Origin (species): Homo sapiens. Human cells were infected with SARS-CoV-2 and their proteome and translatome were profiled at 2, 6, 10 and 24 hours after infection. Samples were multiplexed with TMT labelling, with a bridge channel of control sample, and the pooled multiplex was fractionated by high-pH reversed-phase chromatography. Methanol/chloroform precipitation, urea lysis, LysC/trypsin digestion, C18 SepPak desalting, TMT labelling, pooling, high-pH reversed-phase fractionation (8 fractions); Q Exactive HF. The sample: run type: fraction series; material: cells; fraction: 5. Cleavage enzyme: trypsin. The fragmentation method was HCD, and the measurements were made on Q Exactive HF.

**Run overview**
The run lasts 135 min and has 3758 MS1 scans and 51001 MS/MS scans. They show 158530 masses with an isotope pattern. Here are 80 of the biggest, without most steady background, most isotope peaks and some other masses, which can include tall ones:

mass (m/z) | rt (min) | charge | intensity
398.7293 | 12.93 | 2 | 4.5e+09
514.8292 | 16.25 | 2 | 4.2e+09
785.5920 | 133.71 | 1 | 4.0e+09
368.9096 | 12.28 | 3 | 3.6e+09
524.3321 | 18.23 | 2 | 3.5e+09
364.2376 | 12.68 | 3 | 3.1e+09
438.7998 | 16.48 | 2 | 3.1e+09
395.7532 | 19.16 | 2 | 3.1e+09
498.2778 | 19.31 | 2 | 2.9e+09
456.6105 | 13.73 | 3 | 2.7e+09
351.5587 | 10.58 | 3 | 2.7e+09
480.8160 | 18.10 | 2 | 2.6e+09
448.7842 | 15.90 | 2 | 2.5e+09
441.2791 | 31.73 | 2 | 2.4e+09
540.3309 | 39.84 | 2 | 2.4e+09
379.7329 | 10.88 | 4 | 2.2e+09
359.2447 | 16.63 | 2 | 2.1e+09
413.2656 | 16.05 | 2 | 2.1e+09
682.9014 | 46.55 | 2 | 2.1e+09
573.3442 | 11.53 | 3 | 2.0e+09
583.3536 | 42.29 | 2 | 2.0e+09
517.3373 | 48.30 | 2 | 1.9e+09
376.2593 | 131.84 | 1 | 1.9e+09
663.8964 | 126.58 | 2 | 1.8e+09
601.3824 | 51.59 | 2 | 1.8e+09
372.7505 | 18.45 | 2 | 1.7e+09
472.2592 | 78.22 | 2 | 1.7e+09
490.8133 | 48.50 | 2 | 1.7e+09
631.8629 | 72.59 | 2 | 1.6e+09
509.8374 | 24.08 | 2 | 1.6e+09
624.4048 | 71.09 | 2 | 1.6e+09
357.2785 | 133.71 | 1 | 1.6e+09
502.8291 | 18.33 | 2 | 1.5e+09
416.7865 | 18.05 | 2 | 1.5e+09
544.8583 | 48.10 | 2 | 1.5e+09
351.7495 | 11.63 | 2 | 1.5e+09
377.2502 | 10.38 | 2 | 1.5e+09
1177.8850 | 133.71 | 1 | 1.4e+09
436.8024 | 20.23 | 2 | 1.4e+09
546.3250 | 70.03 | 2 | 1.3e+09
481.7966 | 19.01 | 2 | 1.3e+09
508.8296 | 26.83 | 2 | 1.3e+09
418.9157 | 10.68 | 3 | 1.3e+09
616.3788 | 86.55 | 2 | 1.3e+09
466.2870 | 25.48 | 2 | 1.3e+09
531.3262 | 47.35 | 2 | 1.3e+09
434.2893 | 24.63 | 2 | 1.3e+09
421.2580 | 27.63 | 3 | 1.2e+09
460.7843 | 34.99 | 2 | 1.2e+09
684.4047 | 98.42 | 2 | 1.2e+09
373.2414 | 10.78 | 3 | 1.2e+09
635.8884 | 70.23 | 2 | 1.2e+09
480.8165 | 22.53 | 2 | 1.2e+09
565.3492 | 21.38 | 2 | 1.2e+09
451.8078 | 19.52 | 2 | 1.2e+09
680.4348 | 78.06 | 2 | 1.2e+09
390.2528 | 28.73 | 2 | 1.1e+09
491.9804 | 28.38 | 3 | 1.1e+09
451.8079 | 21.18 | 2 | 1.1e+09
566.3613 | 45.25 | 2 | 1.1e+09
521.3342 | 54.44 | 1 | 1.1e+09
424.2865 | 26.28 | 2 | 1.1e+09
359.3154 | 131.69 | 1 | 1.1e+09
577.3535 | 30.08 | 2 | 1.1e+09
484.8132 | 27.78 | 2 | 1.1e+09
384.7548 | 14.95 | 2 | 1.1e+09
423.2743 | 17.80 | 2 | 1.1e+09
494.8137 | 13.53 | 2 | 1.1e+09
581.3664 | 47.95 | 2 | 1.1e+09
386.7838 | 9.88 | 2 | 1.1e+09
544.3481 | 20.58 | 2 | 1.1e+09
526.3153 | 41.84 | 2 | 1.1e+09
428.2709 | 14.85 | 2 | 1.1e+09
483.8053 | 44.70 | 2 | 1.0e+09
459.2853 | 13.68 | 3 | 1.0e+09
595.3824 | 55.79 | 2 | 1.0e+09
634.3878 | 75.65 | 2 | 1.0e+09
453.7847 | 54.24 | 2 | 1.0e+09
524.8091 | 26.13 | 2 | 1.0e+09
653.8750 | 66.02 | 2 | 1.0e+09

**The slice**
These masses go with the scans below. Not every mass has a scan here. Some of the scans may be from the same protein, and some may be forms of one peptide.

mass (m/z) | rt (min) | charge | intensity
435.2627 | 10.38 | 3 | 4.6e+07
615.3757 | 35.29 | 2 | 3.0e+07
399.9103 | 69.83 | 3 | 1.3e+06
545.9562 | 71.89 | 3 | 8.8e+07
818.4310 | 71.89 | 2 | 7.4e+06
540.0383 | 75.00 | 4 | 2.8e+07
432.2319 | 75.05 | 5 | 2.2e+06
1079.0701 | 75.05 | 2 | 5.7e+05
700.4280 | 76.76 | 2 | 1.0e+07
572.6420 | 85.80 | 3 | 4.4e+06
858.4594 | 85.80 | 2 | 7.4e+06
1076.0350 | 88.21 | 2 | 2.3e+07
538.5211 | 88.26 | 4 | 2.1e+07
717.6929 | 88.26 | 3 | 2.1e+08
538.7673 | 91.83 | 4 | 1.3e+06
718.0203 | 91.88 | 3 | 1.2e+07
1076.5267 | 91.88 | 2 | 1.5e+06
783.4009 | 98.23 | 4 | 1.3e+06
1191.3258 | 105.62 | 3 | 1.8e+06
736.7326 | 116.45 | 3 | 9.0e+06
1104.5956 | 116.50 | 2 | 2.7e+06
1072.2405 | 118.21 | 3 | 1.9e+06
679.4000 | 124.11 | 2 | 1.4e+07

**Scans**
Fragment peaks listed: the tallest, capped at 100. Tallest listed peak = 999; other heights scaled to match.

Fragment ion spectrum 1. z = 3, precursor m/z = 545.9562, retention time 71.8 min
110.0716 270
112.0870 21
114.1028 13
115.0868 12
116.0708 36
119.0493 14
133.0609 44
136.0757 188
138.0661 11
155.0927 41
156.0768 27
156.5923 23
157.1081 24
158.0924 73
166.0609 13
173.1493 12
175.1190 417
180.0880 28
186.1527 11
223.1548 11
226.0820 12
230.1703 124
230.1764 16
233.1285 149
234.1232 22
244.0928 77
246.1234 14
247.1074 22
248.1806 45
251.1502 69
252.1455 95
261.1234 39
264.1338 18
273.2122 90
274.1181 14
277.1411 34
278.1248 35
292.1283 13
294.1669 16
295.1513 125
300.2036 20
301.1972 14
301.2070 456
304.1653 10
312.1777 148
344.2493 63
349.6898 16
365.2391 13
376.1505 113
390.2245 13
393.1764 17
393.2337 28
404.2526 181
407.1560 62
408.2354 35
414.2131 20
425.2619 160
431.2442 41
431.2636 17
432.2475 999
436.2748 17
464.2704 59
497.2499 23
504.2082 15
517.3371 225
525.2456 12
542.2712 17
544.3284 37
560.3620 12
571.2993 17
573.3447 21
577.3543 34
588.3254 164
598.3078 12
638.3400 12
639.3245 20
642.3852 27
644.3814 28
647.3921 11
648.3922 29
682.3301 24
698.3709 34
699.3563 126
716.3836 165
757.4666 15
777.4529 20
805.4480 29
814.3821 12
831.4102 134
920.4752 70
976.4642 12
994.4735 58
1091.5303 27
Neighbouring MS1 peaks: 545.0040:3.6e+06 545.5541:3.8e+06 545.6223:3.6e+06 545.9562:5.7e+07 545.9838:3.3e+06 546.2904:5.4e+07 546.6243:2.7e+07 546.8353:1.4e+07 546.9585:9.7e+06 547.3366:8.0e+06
ID: (tmt)-AMLPYDQYLHR, probability 99%
Annotated peaks: y1 175.12, y2 312.18, y2++ 156.59, y3 425.26, y4 588.33, y5 716.38, y6 831.41, y7 994.47, y8 1091.53, b1 301.21, b2 432.25, b4 642.39, b5 805.45, b6 920.48, y1-H2O 157.11, y1-NH3 158.09, y2-H2O 294.17, y2-NH3 295.15, y3-NH3 408.24, y4-NH3 571.30, y5-NH3 699.36, y6-NH3 814.38, y7-H2O 976.46, a1 273.21, a2 404.25, a3 517.34, a5 777.45, int LH-CO 223.15, int PY-CO 233.13, int DQ 244.09, int LH 251.15, int PY 261.12, int QY-CO 264.13, int QY 292.13, int PYD 376.15, int YDQ 407.16, int YLH 414.21, int PYDQ 504.21, int QYLH 542.27, immonium H 110.07, immonium R-NH3 112.09, immonium Y 136.08, intact tag 230.17

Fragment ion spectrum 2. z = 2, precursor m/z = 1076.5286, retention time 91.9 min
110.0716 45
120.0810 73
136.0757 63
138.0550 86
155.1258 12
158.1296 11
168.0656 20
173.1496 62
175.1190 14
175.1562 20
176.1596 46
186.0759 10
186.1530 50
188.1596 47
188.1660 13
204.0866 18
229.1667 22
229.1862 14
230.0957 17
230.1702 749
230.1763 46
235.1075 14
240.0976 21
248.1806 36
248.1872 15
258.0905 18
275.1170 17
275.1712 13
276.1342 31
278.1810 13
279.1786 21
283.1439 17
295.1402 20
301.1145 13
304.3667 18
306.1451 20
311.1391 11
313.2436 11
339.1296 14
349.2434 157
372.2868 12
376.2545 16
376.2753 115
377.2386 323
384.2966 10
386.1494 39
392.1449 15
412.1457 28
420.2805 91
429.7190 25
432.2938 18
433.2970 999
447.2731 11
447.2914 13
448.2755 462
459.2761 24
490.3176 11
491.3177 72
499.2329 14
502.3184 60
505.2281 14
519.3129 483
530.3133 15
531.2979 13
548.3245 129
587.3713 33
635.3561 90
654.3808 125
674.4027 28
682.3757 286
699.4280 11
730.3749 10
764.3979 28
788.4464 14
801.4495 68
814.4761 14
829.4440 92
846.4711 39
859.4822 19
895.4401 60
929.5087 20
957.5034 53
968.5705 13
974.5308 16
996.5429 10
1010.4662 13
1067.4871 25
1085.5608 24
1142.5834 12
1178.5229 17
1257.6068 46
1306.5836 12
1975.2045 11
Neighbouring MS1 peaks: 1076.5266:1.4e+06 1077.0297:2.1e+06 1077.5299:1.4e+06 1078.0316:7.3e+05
ID: (tmt)-FAAYFQQGDMESN(deam)GK(tmt), probability 99%
Annotated peaks: y1 376.28, y2 433.30, y3 548.32, y4 635.36, y5 764.40, y6 895.44, y7 1010.47, y8 1067.49, b1 377.24, b2 448.28, b3 519.31, b4 682.38, b5 829.44, b6 957.50, b7 1085.56, b8 1142.58, b9 1257.61, y3-H2O 530.31, y3-NH3 531.30, y9-NH3 1178.52, y10-NH3 1306.58, a1 349.24, a2 420.28, a3 491.32, a4 654.38, a5 801.45, a6 929.51, int AY 235.11, int FQ 276.13, int YF-CO 283.14, int QGD 301.11, int AAY 306.15, int YF 311.14, immonium F 120.08, immonium Y 136.08, intact tag 230.17

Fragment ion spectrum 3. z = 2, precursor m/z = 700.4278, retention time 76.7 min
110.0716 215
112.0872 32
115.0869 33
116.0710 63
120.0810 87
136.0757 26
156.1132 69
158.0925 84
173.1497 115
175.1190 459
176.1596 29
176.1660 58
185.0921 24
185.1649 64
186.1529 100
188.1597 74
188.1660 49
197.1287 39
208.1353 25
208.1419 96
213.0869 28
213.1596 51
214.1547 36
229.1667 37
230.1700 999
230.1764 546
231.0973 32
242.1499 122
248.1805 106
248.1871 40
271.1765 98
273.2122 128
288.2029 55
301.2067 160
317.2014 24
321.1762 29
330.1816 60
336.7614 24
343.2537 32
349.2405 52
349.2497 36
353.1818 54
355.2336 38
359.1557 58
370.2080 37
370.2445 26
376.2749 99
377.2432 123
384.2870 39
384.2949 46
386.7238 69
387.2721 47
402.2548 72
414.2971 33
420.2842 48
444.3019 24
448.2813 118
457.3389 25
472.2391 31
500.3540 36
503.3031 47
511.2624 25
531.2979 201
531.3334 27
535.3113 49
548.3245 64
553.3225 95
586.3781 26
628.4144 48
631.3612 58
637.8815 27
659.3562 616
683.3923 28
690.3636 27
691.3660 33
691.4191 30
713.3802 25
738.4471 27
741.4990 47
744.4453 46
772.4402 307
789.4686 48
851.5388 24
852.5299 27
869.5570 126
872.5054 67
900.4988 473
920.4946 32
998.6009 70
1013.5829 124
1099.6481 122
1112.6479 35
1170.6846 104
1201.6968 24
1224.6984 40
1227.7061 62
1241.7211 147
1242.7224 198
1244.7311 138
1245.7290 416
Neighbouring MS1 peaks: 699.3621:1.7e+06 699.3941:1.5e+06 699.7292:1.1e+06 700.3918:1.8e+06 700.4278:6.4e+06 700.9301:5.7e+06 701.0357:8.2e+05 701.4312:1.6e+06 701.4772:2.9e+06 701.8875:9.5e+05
ID: (tmt)-ATEQLQIVLR, probability 99%
Annotated peaks: y1 175.12, y2 288.20, y3 387.27, y4 500.35, y5 628.41, y6 741.50, y7 869.56, y8 998.60, y9 1099.65, b1 301.21, b2 402.25, b3 531.30, b4 659.36, b5 772.44, b6 900.50, b7 1013.58, b8 1112.65, y1-NH3 158.09, y2-NH3 271.18, y3-NH3 370.24, y7-NH3 852.53, a1 273.21, a3 503.30, a4 631.36, a5 744.45, a6 872.51, precursor-H2O++ 691.42, int LQI 355.23, int TEQ 359.16, int QLQ 370.21, int TEQL 472.24, immonium R-NH3 112.09, intact tag 230.17

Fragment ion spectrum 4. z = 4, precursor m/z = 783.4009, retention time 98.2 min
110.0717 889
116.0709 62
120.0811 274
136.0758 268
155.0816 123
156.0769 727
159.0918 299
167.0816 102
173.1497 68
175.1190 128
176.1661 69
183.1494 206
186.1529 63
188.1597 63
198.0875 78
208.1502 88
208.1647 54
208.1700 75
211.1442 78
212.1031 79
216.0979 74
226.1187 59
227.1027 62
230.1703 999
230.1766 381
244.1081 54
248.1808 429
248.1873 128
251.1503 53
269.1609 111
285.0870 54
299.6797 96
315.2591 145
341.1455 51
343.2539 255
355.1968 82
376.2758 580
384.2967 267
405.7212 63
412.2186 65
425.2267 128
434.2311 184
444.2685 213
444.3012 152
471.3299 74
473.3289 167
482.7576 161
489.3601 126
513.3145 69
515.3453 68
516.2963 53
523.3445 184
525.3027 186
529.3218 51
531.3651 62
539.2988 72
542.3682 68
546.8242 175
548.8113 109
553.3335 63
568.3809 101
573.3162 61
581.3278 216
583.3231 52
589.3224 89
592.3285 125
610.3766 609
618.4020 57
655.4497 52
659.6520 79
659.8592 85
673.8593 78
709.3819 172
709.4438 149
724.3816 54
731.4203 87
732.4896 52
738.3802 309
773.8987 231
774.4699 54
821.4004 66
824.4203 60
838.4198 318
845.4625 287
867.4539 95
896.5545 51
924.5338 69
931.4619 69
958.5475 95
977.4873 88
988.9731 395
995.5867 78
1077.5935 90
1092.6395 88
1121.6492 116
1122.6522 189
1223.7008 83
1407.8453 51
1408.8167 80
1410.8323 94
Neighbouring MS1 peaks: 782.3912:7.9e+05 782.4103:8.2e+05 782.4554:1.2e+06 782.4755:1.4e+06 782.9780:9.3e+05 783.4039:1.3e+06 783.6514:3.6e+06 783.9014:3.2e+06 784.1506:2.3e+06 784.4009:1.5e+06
ID: (tmt)-VDHQTGPIVWGEPGTNGQHAFYQLIH, probability 85%; something else, probability 15%
Annotated peaks: y1 156.08, y2 269.16, b2 444.27, b3 581.33, b4 709.38, b4++ 355.20, b5++ 405.72, b6 867.45, b6++ 434.23, b7++ 482.76, b8 1077.59, b8++ 539.30, y2-H2O 251.15, b6-H2O++ 425.23, a3 553.33, int GEPG 341.15, immonium H 110.07, immonium F 120.08, immonium Y 136.08, immonium W 159.09, intact tag 230.17

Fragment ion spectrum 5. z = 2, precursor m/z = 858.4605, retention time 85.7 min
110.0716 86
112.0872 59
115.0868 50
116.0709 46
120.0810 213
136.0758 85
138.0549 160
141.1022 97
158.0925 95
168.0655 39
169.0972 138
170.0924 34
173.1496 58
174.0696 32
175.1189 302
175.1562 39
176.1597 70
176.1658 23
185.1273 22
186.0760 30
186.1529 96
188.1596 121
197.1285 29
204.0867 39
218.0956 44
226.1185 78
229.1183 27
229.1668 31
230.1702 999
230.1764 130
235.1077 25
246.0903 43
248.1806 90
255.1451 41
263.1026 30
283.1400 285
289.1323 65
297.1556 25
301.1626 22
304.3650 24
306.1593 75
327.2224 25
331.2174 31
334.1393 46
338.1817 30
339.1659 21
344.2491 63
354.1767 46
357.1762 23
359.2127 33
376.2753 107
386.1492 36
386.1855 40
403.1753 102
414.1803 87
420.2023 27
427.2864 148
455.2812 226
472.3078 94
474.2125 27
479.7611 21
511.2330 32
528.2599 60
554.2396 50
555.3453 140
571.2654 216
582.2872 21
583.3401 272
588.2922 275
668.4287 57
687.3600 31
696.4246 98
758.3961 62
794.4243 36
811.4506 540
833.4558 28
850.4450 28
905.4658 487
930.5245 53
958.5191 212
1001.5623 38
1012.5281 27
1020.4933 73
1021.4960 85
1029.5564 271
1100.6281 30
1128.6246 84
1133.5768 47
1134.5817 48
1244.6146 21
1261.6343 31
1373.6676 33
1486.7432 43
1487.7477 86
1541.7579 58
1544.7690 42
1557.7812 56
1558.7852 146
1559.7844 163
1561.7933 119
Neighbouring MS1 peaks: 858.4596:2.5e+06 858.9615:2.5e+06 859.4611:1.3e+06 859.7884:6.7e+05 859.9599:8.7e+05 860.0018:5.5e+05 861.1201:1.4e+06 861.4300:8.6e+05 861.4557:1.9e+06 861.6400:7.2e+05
ID: (tmt)-PQQIDFAVPANMR, probability 99%
Annotated peaks: y1 175.12, y2 306.16, y3 420.20, y5 588.29, y6 687.36, y7 758.40, y8 905.47, y9 1020.49, y10 1133.58, y11 1261.63, b1 327.22, b2 455.28, b3 583.34, b4 696.42, b5 811.45, b6 958.52, b7 1029.56, b8 1128.62, y1-NH3 158.09, y2-NH3 289.13, y3-NH3 403.18, y4-NH3 474.21, y5-NH3 571.27, y11-NH3 1244.61, b5-NH3 794.42, b7-NH3 1012.53, a2 427.29, a3 555.35, a4 668.43, a6 930.52, a7 1001.56, a8 1100.63, int PA-CO 141.10, int PA 169.10, int VP 197.13, int NM-CO 218.10, int ID 229.12, int DF-CO 235.11, int NM 246.09, int DF 263.10, int PAN 283.14, int DFA 334.14, int QID 357.18, int PANM 414.18, immonium R-NH3 112.09, immonium F 120.08, intact tag 230.17, y9 13C 1021.50, y10 13C 1134.58

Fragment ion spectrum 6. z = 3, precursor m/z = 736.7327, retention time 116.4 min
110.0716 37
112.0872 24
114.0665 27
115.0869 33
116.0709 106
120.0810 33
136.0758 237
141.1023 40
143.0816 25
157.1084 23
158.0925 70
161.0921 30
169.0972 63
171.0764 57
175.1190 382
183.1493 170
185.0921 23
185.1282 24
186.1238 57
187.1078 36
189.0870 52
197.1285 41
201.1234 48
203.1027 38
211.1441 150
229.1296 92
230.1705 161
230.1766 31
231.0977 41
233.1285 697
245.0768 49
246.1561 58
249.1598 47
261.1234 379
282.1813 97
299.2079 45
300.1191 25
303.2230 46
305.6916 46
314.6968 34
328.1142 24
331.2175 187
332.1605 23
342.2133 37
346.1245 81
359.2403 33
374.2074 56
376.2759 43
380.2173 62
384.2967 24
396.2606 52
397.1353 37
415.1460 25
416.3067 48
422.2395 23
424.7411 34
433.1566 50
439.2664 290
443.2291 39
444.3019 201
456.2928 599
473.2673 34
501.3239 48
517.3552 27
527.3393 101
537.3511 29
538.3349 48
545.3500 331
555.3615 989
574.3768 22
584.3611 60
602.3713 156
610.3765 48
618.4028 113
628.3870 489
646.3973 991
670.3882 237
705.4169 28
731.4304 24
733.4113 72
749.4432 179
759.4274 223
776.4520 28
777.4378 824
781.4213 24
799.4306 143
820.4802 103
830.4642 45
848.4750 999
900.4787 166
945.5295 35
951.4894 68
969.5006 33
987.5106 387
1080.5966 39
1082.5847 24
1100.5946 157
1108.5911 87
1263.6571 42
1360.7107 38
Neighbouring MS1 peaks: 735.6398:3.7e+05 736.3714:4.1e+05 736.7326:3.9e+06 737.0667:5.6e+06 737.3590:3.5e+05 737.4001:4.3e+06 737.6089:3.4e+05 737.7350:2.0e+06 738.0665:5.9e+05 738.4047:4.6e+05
ID: (tmt)-TLTTMAPYLSTEDVPLAR, probability 99%
Annotated peaks: y1 175.12, y2 246.16, y3 359.24, y4 456.29, y5 555.36, y6 670.39, y7 799.43, y8 900.48, y9 987.51, y10 1100.59, y11 1263.66, y12 1360.71, b1 331.22, b2 444.30, b3 545.35, b4 646.40, b5 777.44, b6 848.48, b7 945.53, b8 1108.59, y1-H2O 157.11, y1-NH3 158.09, y2-NH3 229.13, y3-NH3 342.21, y4-NH3 439.27, y5-NH3 538.33, y7-H2O 781.42, y9-H2O 969.50, y10-H2O 1082.58, b3-H2O 527.34, b4-H2O 628.39, b5-H2O 759.43, b6-H2O 830.46, a1 303.22, a2 416.31, a3 517.36, a4 618.40, a5 749.44, a6 820.48, a8 1080.60, int AP-CO 141.10, int ST-CO 161.09, int AP 169.10, int ST-H2O 171.08, int PL-CO 183.15, int TT-H2O 185.09, int LA 185.13, int ST 189.09, int VP 197.13, int LS 201.12, int TT 203.10, int PL 211.14, int TE 231.10, int PY-CO 233.13, int ED 245.08, int PY 261.12, int PLA 282.18, int TED-H2O 328.11, int APY 332.16, int TED 346.12, int PYL 374.21, int STED 433.16, immonium R-NH3 112.09, immonium Y 136.08, intact tag 230.17

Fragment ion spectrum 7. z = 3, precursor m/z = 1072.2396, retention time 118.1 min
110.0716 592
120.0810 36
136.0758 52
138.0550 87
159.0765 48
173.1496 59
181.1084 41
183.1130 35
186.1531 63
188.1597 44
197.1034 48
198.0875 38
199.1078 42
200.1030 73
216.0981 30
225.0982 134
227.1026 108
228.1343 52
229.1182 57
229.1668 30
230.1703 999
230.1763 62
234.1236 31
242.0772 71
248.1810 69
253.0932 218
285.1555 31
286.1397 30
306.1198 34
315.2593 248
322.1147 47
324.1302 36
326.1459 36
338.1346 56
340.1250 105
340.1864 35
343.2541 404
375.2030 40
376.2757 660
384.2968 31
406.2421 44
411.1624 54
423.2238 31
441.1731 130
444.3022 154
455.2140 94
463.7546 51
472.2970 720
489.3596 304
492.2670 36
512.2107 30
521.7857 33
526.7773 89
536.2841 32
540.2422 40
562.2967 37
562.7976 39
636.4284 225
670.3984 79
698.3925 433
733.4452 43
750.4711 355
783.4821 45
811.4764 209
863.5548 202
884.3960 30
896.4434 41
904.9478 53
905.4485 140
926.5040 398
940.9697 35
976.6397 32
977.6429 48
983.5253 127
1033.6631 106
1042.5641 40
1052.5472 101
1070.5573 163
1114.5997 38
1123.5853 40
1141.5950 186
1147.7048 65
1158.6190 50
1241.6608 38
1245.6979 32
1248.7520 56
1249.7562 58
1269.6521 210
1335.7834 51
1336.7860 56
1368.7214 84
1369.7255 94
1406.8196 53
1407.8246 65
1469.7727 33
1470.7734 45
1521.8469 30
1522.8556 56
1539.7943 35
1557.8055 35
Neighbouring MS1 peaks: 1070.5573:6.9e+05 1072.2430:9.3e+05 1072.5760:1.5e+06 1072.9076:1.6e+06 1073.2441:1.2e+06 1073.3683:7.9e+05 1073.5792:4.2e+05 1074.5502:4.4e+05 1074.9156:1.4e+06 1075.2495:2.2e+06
ID: (tmt)-IEPELDGSAQVTSHDASTNGLINFIK(tmt), probability 99%
Annotated peaks: y1 376.28, y2 489.36, y3 636.43, y4 750.47, y5 863.55, y6 976.64, y7 1033.66, y8 1147.70, y9 1248.75, y10 1335.78, y11 1406.82, y12 1521.85, b1 343.25, b2 472.30, b4 698.39, b5 811.48, b6 926.50, b7 983.53, b8 1070.56, b9 1141.60, b10 1269.65, b11 1368.72, b12 1469.77, b15++ 904.95, y4-NH3 733.45, b8-H2O 1052.55, b9-H2O 1123.59, a1 315.26, a2 444.30, a4 670.40, a5 783.48, a8 1042.56, a10 1241.66, int SA 159.08, int SH-CO 197.10, int TN-H2O 198.09, int EP-CO 199.11, int AQ 200.10, int TN 216.10, int SH 225.10, int EP 227.10, int QV 228.13, int LD 229.12, int HD 253.09, int NGL 285.16, int LDG 286.14, int SHD-H2O 322.11, int HDA 324.13, int TSH 326.15, int SHD 340.13, int PEL 340.19, int INF 375.20, int SHDA 411.16, int TSHD 441.17, int PELD 455.21, immonium H 110.07, immonium F 120.08, intact tag 230.17, y9 13C 1249.76, y10 13C 1336.79, b11 13C 1369.73, y11 13C 1407.82, b12 13C 1470.77

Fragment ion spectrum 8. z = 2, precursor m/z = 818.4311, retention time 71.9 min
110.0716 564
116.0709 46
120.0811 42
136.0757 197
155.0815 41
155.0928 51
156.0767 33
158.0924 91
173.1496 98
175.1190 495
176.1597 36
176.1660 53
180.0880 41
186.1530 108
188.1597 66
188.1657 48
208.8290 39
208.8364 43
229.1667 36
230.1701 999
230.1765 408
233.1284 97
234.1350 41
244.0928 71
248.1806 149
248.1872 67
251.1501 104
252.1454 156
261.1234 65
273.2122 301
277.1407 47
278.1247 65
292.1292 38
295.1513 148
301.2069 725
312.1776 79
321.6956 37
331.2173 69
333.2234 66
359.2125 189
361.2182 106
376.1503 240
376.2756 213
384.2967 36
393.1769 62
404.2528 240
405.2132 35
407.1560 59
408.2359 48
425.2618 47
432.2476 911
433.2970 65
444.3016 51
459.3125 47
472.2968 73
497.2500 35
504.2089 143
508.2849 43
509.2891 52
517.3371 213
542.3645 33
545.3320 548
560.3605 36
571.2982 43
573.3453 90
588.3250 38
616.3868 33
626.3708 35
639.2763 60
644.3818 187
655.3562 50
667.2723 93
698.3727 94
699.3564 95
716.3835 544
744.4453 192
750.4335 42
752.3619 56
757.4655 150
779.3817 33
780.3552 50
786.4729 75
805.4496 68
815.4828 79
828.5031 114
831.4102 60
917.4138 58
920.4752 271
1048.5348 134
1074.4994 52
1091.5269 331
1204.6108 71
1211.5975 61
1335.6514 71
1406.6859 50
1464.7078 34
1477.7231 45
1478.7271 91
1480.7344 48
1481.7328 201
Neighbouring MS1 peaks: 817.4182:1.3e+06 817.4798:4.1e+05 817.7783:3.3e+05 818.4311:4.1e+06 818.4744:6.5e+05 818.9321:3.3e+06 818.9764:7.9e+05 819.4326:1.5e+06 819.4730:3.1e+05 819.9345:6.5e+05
The same neutral mass as scan 1, in a different charge state and at about the same time. Recurring here: that scan's b6, y1, y2, y3, y4, y5, y6 and y8.
ID: (tmt)-AMLPYDQYLHR, probability 99%
Annotated peaks: y1 175.12, y2 312.18, y3 425.26, y4 588.33, y5 716.38, y6 831.41, y8 1091.53, y9 1204.61, y10 1335.65, b1 301.21, b2 432.25, b3 545.33, b5 805.45, b6 920.48, b7 1048.53, b8 1211.60, y1-NH3 158.09, y2-NH3 295.15, y3-NH3 408.24, y4-NH3 571.30, y5-NH3 699.36, y8-NH3 1074.50, a1 273.21, a2 404.25, a3 517.34, int PY-CO 233.13, int DQ 244.09, int LH 251.15, int PY 261.12, int QY 292.13, int PYD 376.15, int QYL 405.21, int YDQ 407.16, int PYDQ 504.21, int PYDQY 667.27, int PYDQYL 780.36, immonium H 110.07, immonium Y 136.08, intact tag 230.17

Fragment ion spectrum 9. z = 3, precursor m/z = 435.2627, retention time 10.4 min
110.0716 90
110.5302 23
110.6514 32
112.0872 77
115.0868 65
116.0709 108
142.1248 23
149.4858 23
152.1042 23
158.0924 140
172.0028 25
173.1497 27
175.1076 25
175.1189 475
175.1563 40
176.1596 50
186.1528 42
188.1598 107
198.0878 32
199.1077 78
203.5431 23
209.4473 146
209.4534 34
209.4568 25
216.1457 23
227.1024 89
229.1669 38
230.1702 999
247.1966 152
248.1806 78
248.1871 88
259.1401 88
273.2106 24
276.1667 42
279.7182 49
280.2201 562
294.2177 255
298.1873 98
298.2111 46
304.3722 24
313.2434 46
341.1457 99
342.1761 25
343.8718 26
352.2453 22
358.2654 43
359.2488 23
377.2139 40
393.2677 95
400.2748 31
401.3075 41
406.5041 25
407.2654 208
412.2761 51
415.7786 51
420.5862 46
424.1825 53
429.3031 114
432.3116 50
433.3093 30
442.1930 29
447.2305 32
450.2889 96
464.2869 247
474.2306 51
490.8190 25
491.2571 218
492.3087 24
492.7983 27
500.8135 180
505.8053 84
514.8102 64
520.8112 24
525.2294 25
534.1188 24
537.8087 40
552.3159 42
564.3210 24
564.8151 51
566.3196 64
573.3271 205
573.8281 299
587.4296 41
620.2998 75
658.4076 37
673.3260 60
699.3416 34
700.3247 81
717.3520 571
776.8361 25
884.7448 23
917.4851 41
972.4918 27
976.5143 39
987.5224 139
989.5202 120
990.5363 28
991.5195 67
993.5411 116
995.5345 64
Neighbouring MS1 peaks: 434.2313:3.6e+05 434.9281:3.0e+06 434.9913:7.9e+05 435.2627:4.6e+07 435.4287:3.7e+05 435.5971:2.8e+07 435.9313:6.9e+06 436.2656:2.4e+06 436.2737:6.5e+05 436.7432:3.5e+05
ID: (tmt)-K(tmt)PENTTR, probability 99%
Annotated peaks: y1 175.12, y2 276.17, y3 377.21, y4 491.26, y5 620.30, y6 717.35, b1 587.43, b1++ 294.22, b3++ 407.27, b4++ 464.29, b5++ 514.81, y1-NH3 158.09, y2-NH3 259.14, y4-NH3 474.23, y6-H2O 699.34, y6-NH3 700.32, b5-H2O++ 505.81, int PEN 341.15, int PENT 442.19, immonium R-NH3 112.09, intact tag 230.17

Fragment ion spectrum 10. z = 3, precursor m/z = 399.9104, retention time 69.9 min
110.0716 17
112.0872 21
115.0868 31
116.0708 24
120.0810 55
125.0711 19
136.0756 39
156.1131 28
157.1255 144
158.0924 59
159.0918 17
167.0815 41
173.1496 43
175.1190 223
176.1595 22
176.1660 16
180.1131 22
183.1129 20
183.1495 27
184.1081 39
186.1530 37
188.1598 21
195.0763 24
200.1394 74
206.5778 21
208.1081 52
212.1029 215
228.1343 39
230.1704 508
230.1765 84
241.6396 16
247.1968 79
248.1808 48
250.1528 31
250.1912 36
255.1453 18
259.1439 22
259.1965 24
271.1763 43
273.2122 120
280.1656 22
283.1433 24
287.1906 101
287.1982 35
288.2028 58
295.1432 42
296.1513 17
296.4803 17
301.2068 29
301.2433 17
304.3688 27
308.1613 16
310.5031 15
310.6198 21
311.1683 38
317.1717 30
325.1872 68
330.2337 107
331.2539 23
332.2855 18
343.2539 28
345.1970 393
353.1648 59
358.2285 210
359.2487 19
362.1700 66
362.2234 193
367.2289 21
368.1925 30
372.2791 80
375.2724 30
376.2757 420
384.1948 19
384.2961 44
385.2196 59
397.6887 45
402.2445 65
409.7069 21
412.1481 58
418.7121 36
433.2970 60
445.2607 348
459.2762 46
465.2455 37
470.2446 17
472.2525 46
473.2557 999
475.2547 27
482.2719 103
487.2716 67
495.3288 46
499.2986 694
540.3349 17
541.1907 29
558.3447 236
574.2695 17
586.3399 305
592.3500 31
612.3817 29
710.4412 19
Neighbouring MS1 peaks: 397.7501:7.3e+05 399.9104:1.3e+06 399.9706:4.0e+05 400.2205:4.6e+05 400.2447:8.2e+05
ID: (tmt)-DQLLPNLR, probability 99%
Annotated peaks: y1 175.12, y2 288.20, y3 402.24, y4 499.30, y4++ 250.15, y5 612.38, b1 345.20, b2 473.26, b3 586.34, y1-NH3 158.09, y2-NH3 271.18, y3-NH3 385.22, y4-NH3 482.27, y4-NH3++ 241.64, a2 445.26, a3 558.34, int PN-CO 184.11, int NL-CO 200.14, int PN 212.10, int NL 228.13, int LPN 325.19, immonium R-NH3 112.09, intact tag 230.17

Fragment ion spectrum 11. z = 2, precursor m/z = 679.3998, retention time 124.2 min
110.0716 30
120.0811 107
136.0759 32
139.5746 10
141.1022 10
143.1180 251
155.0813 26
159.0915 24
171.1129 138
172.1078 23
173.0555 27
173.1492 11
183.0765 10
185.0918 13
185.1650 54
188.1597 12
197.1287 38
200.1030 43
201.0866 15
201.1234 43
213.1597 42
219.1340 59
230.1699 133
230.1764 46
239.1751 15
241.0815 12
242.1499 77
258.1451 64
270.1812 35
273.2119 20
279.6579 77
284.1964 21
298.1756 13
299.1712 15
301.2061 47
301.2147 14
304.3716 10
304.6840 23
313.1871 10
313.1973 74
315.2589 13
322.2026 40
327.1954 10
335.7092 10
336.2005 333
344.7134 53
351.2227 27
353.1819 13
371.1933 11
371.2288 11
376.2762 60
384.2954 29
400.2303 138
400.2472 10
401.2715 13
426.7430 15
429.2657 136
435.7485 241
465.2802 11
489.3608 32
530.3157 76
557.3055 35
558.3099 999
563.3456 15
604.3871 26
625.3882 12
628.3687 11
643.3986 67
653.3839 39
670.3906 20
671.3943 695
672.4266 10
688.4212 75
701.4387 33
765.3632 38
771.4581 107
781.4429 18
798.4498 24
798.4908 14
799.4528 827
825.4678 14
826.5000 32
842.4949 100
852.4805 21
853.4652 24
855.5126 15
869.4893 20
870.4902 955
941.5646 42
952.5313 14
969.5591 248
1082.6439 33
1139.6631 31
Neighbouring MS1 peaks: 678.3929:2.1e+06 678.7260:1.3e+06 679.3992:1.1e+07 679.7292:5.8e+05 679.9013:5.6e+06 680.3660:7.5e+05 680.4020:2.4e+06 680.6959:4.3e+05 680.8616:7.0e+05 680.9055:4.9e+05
ID: (tmt)-AQELQAVLGLS, probability 99%
Annotated peaks: y2 219.13, b1 301.21, b2 429.27, b3 558.31, b4 671.39, b5 799.45, b6 870.49, b7 969.56, b8 1082.64, b9 1139.66, y2-H2O 201.12, y3-H2O 258.15, y4-H2O 371.23, b4-H2O 653.38, b5-H2O 781.44, b6-H2O 852.48, b6-NH3 853.47, b7-NH3 952.53, a1 273.21, a2 401.27, a3 530.32, a4 643.40, a5 771.46, a6 842.49, a7 941.56, precursor-H2O++ 670.39, int AV-CO 143.12, int AV 171.11, int QA-CO 172.11, int VL-CO 185.17, int QA 200.10, int VL 213.16, int LQ 242.15, int VLG 270.18, int AVL 284.20, int QAV 299.17, int LQA 313.19, int QEL-H2O 353.18, int QEL 371.19, intact tag 230.17

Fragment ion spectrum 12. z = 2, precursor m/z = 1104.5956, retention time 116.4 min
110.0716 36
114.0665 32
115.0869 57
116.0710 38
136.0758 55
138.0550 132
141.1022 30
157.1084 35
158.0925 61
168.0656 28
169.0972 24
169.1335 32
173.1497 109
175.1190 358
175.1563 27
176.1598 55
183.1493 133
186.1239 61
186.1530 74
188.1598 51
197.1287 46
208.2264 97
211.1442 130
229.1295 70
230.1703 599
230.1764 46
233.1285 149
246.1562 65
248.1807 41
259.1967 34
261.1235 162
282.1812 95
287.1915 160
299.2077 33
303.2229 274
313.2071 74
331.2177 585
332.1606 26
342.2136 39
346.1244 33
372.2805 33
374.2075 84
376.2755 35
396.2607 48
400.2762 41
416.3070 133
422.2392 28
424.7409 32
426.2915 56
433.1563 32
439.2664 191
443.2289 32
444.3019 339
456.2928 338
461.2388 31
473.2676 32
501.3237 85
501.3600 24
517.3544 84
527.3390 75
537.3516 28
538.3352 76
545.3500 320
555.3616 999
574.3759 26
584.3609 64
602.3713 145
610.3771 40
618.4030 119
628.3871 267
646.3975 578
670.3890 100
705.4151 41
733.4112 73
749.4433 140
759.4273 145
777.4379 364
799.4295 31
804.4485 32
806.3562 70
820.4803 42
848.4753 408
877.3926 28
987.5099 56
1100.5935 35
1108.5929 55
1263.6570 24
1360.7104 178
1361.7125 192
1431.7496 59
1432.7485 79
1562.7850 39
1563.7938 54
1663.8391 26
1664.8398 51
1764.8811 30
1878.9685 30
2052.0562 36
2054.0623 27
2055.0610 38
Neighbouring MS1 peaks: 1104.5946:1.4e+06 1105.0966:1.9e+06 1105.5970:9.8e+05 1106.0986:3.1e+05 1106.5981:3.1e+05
The same neutral mass as scan 6, in a different charge state and at about the same time. Recurring here: that scan's y4, y5, y6, y7, y9, y10, y11 and y12.
ID: (tmt)-TLTTMAPYLSTEDVPLAR, probability 99%
Annotated peaks: y1 175.12, y2 246.16, y4 456.29, y5 555.36, y6 670.39, y7 799.43, y9 987.51, y10 1100.59, y11 1263.66, y12 1360.71, y13 1431.75, y14 1562.79, y15 1663.84, y16 1764.88, b1 331.22, b2 444.30, b3 545.35, b4 646.40, b5 777.44, b6 848.48, b8 1108.59, y1-H2O 157.11, y1-NH3 158.09, y2-NH3 229.13, y3-NH3 342.21, y4-NH3 439.27, y5-NH3 538.34, b2-H2O 426.29, b3-H2O 527.34, b4-H2O 628.39, b5-H2O 759.43, a1 303.22, a2 416.31, a3 517.35, a4 618.40, a5 749.44, a6 820.48, int AP-CO 141.10, int AP 169.10, int VP-CO 169.13, int PL-CO 183.15, int VP 197.13, int PL 211.14, int PY-CO 233.13, int PY 261.12, int PLA 282.18, int APY 332.16, int TED 346.12, int PYL 374.21, int STED 433.16, int PYLS 461.24, immonium Y 136.08, intact tag 230.17, y12 13C 1361.71, y13 13C 1432.75, y14 13C 1563.79, y15 13C 1664.84

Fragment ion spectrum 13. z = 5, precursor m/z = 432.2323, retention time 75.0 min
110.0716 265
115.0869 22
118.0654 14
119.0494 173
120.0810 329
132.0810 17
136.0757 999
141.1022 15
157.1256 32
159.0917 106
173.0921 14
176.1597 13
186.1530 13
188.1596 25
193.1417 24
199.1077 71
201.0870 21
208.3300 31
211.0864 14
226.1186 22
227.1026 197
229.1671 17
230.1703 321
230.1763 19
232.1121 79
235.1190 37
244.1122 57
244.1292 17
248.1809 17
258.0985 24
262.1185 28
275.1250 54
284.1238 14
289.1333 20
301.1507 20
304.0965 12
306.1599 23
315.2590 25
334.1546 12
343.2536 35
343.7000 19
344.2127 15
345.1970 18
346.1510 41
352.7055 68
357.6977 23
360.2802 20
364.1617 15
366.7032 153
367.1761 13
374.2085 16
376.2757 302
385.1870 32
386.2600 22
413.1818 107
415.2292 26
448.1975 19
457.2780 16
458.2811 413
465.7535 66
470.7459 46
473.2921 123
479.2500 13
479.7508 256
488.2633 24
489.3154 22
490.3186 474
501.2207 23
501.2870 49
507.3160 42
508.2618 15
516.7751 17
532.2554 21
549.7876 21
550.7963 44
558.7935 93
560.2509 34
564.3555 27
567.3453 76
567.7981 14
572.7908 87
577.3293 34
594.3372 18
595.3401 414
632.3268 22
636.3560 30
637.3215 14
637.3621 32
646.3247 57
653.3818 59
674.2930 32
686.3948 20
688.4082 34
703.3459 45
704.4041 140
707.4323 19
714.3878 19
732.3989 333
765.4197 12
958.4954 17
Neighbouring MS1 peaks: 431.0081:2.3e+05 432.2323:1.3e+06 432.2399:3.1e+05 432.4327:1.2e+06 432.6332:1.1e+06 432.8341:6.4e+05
ID: (tmt)-LDHHPEWFNVYNK(tmt), probability 99%
Annotated peaks: y1 376.28, y2 490.32, y3 653.38, b1 343.25, b2 458.28, b3 595.34, b4 732.40, b4++ 366.70, b5++ 415.23, b6 958.50, b6++ 479.75, b7++ 572.79, b8++ 646.32, b9++ 703.35, y2-NH3 473.29, y3-NH3 636.36, b3-H2O 577.33, b4-H2O 714.39, b4-H2O++ 357.70, b6-H2O++ 470.75, b8-H2O++ 637.32, a1 315.26, a3 567.35, a4 704.40, int PE-CO 199.11, int PE 227.10, int HP 235.12, int FN 262.12, int HH 275.13, int WF-CO 306.16, int WF 334.15, int HPE-H2O 346.15, int HPE 364.16, int PEW 413.18, int WFN 448.20, int HHPE 501.22, int PEWF 560.25, int PEWFN 674.29, immonium H 110.07, immonium F 120.08, immonium Y 136.08, immonium W 159.09, intact tag 230.17

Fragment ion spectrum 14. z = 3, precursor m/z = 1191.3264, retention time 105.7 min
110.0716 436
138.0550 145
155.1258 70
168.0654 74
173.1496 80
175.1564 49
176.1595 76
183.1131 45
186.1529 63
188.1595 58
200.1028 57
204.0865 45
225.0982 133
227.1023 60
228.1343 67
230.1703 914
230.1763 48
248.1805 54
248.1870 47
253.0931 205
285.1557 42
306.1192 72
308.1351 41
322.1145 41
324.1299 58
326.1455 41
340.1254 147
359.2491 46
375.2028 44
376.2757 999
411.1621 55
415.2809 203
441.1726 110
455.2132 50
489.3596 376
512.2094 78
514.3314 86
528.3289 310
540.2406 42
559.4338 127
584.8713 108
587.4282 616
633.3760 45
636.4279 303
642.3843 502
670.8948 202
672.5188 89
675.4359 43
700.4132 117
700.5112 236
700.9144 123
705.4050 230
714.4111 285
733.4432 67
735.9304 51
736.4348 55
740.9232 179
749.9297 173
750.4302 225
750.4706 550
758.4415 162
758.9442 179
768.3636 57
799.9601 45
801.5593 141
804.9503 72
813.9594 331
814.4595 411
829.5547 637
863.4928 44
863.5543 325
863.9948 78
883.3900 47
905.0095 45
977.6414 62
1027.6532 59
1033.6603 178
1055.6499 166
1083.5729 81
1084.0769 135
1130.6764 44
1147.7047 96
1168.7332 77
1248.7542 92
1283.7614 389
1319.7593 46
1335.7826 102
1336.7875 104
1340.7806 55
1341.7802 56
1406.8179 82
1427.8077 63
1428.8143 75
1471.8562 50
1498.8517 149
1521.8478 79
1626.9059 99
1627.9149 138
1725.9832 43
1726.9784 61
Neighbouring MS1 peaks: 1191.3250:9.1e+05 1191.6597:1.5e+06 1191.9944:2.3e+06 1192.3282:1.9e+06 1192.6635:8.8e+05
Against scan 7, this peptide measures about 357.26 Da heavier. Shared peaks include that scan's y4, y5, y7, y8, y9, y10, y11 and y12. Shifted by that mass: scan 7's b1 to 700.51 (b2 here), b2 to 829.55 (b3 here), b4 to 1055.65 (b5 here), b5 to 1168.73 (b6 here), b6 to 1283.76 (b7 here).
ID: (tmt)-K(tmt)IEPELDGSAQVTSHDASTNGLINFIK(tmt), probability 99%
Annotated peaks: y1 376.28, y2 489.36, y3 636.43, y4 750.47, y5 863.55, y7 1033.66, y8 1147.70, y9 1248.75, y10 1335.78, y11 1406.82, y12 1521.85, b1 587.43, b2 700.51, b3 829.55, b3++ 415.28, b5 1055.65, b5++ 528.33, b6 1168.73, b6++ 584.87, b7 1283.76, b7++ 642.38, b8 1340.78, b8++ 670.89, b9 1427.81, b9++ 714.41, b10 1498.85, b10++ 749.93, b11 1626.91, b11++ 813.96, b12 1725.98, b12++ 863.49, b16++ 1083.57, y1-NH3 359.25, y4-NH3 733.44, y8-NH3 1130.68, b7-H2O++ 633.38, b9-H2O++ 705.41, b10-H2O++ 740.92, b11-H2O++ 804.95, b13-H2O++ 905.01, a1 559.43, a2 672.52, a3 801.56, a5 1027.65, int AQ 200.10, int SH 225.10, int EP 227.10, int QV 228.13, int HD 253.09, int NGL 285.16, int TSH-H2O 308.14, int SHD-H2O 322.11, int HDA 324.13, int TSH 326.15, int SHD 340.13, int INF 375.20, int SHDA 411.16, int TSHD 441.17, int PELD 455.21, immonium H 110.07, intact tag 230.17, b10++ 13C 750.43, b11++ 13C 814.46, b12++ 13C 863.99, b16++ 13C 1084.08, y10 13C 1336.79, b8 13C 1341.78, b9 13C 1428.81, b11 13C 1627.91, b12 13C 1726.98

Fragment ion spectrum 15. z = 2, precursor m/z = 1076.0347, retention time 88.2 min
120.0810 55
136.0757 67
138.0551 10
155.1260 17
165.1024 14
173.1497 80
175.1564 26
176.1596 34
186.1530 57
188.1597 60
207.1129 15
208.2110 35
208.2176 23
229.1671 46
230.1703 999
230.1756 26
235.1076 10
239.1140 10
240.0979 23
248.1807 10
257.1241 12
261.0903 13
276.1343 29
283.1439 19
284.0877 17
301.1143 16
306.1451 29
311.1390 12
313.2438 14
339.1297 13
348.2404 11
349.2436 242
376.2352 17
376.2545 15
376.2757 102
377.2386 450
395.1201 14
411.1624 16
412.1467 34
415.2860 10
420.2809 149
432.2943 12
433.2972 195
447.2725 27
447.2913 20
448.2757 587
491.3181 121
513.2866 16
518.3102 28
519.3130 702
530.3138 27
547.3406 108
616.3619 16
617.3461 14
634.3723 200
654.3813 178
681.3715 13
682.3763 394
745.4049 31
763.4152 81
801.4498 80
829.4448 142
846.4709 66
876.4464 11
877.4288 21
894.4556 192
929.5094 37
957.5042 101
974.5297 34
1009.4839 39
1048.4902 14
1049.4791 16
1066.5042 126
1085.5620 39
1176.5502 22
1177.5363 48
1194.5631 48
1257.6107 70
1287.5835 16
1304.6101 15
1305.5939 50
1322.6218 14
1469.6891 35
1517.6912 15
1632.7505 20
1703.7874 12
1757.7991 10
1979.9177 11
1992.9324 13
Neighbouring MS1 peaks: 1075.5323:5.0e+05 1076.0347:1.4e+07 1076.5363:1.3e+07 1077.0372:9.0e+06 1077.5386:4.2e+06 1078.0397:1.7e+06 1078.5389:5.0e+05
Relative to scan 2, this peptide measures about 0.99 Da lighter. The peaks in common include scan 2's b3, b4, b5, b6, b7, b9, y1 and y2. Shifted by that mass: scan 2's y3 to 547.34, y4 to 634.37, y5 to 763.42, y6 to 894.46, y7 to 1009.48.
ID: (tmt)-FAAYFQQGDMESNGK(tmt), probability 99%
Annotated peaks: y1 376.28, y2 433.30, y3 547.34, y4 634.37, y5 763.42, y6 894.46, y7 1009.48, y8 1066.50, y9 1194.56, y10 1322.62, y11 1469.69, y12 1632.75, y13 1703.79, b1 377.24, b2 448.28, b3 519.31, b4 682.38, b5 829.44, b6 957.50, b7 1085.56, b9 1257.61, b11 1517.69, y2-H2O 415.29, y3-NH3 530.31, y4-H2O 616.36, y4-NH3 617.35, y5-H2O 745.40, y6-H2O 876.45, y6-NH3 877.43, y8-H2O 1048.49, y8-NH3 1049.48, y9-H2O 1176.55, y9-NH3 1177.54, y10-H2O 1304.61, y10-NH3 1305.59, a1 349.24, a2 420.28, a3 491.32, a4 654.38, a5 801.45, a6 929.51, int AY-CO 207.11, int AY 235.11, int QQ 257.12, int ME 261.09, int FQ 276.13, int YF-CO 283.14, int QGD 301.11, int AAY 306.15, int YF 311.14, immonium F 120.08, immonium Y 136.08, intact tag 230.17

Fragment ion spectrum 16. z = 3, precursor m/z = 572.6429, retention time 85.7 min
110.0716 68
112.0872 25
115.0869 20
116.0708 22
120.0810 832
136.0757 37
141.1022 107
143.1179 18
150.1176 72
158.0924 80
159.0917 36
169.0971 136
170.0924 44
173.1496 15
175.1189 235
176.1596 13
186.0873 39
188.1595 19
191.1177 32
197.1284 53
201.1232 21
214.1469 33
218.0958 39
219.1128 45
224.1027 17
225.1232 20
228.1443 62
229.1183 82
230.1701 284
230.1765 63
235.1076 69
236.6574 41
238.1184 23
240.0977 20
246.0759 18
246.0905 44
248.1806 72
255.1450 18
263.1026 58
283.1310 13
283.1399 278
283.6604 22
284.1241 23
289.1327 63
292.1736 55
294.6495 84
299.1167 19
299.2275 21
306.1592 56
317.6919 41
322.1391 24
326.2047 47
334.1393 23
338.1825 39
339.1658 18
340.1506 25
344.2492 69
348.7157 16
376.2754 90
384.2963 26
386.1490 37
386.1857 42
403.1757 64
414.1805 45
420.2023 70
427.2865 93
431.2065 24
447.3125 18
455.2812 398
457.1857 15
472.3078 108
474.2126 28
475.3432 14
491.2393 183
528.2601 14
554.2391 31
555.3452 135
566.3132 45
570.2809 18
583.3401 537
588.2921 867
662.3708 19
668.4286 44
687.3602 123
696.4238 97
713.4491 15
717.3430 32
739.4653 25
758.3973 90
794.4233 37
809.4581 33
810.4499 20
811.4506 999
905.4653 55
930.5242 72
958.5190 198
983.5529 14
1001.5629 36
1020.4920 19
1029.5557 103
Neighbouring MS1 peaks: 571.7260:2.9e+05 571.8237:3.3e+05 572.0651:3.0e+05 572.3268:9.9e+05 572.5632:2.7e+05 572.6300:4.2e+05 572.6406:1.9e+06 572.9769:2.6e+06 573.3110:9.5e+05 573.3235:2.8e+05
Same neutral mass as scan 5, at another charge and at about the same time. The peaks in common include that scan's y1, y2, y3, y5, y6, y7, y8 and y9.
ID: (tmt)-PQQIDFAVPANMR, probability 99%
Annotated peaks: y1 175.12, y2 306.16, y3 420.20, y4 491.24, y5 588.29, y5++ 294.65, y6 687.36, y7 758.40, y8 905.47, y9 1020.49, b2 455.28, b3 583.34, b4 696.42, b5 811.45, b6 958.52, b7 1029.56, y1-NH3 158.09, y2-NH3 289.13, y3-NH3 403.18, y4-NH3 474.21, b3-NH3 566.31, b5-NH3 794.42, a1 299.23, a2 427.29, a3 555.35, a4 668.43, a6 930.52, a7 1001.56, int PA-CO 141.10, int PA 169.10, int AN 186.09, int FA-CO 191.12, int VP 197.13, int ID-CO 201.12, int NM-CO 218.10, int FA 219.11, int ID 229.12, int DF-CO 235.11, int NM 246.09, int DF 263.10, int PAN 283.14, int DFA 334.14, int PANM 414.18, immonium R-NH3 112.09, immonium F 120.08, intact tag 230.17

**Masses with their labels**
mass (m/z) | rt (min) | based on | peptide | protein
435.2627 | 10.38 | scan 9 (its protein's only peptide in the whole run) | (tmt)-K(tmt)PENTTR | CMTM6 (rests on one peptide)
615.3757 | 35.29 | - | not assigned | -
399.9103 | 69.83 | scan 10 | (tmt)-DQLLPNLR | PCBD1
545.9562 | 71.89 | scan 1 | (tmt)-AMLPYDQYLHR | GPI
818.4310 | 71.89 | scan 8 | (tmt)-AMLPYDQYLHR | GPI
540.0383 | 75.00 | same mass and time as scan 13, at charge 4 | (tmt)-LDHHPEWFNVYNK(tmt) | PCBD1
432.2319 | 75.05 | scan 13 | (tmt)-LDHHPEWFNVYNK(tmt) | PCBD1
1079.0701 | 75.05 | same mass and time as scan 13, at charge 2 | (tmt)-LDHHPEWFNVYNK(tmt) | PCBD1
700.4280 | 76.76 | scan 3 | (tmt)-ATEQLQIVLR | IPO4
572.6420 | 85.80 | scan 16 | (tmt)-PQQIDFAVPANMR | ETHE1
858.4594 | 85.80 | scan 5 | (tmt)-PQQIDFAVPANMR | ETHE1
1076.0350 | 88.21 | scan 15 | (tmt)-FAAYFQQGDMESNGK(tmt) | GPI
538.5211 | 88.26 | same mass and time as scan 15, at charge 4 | (tmt)-FAAYFQQGDMESNGK(tmt) | GPI
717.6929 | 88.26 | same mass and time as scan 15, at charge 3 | (tmt)-FAAYFQQGDMESNGK(tmt) | GPI
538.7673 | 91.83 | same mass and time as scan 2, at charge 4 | (tmt)-FAAYFQQGDMESN(deam)GK(tmt) | GPI
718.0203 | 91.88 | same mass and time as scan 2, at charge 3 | (tmt)-FAAYFQQGDMESN(deam)GK(tmt) | GPI
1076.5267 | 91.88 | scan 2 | (tmt)-FAAYFQQGDMESN(deam)GK(tmt) | GPI
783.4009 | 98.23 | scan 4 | (tmt)-VDHQTGPIVWGEPGTNGQHAFYQLIH | GPI
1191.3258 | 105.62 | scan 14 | (tmt)-K(tmt)IEPELDGSAQVTSHDASTNGLINFIK(tmt) | GPI
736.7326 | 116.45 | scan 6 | (tmt)-TLTTMAPYLSTEDVPLAR | IPO4
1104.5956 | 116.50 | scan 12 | (tmt)-TLTTMAPYLSTEDVPLAR | IPO4
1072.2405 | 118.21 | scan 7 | (tmt)-IEPELDGSAQVTSHDASTNGLINFIK(tmt) | GPI
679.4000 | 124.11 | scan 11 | (tmt)-AQELQAVLGLS | IPO4

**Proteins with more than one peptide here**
- Scans 1, 2, 4, 7, 8, 14 and 15: 5 peptides of Glucose-6-phosphate isomerase (GPI, P06744). These scans cover residues 337-362, 371-396 and 524-550 of its 558 residues.
- Scans 3, 6, 11 and 12: 3 peptides of Importin-4 (IPO4, Q8TEX9). These scans cover residues 24-33, 183-200 and 1071-1081 of its 1081 residues.
- Scans 10 and 13: 2 peptides of Pterin-4-alpha-carbinolamine dehydratase (PCBD1, P61457). These scans cover residues 14-21 and 60-72 of its 104 residues.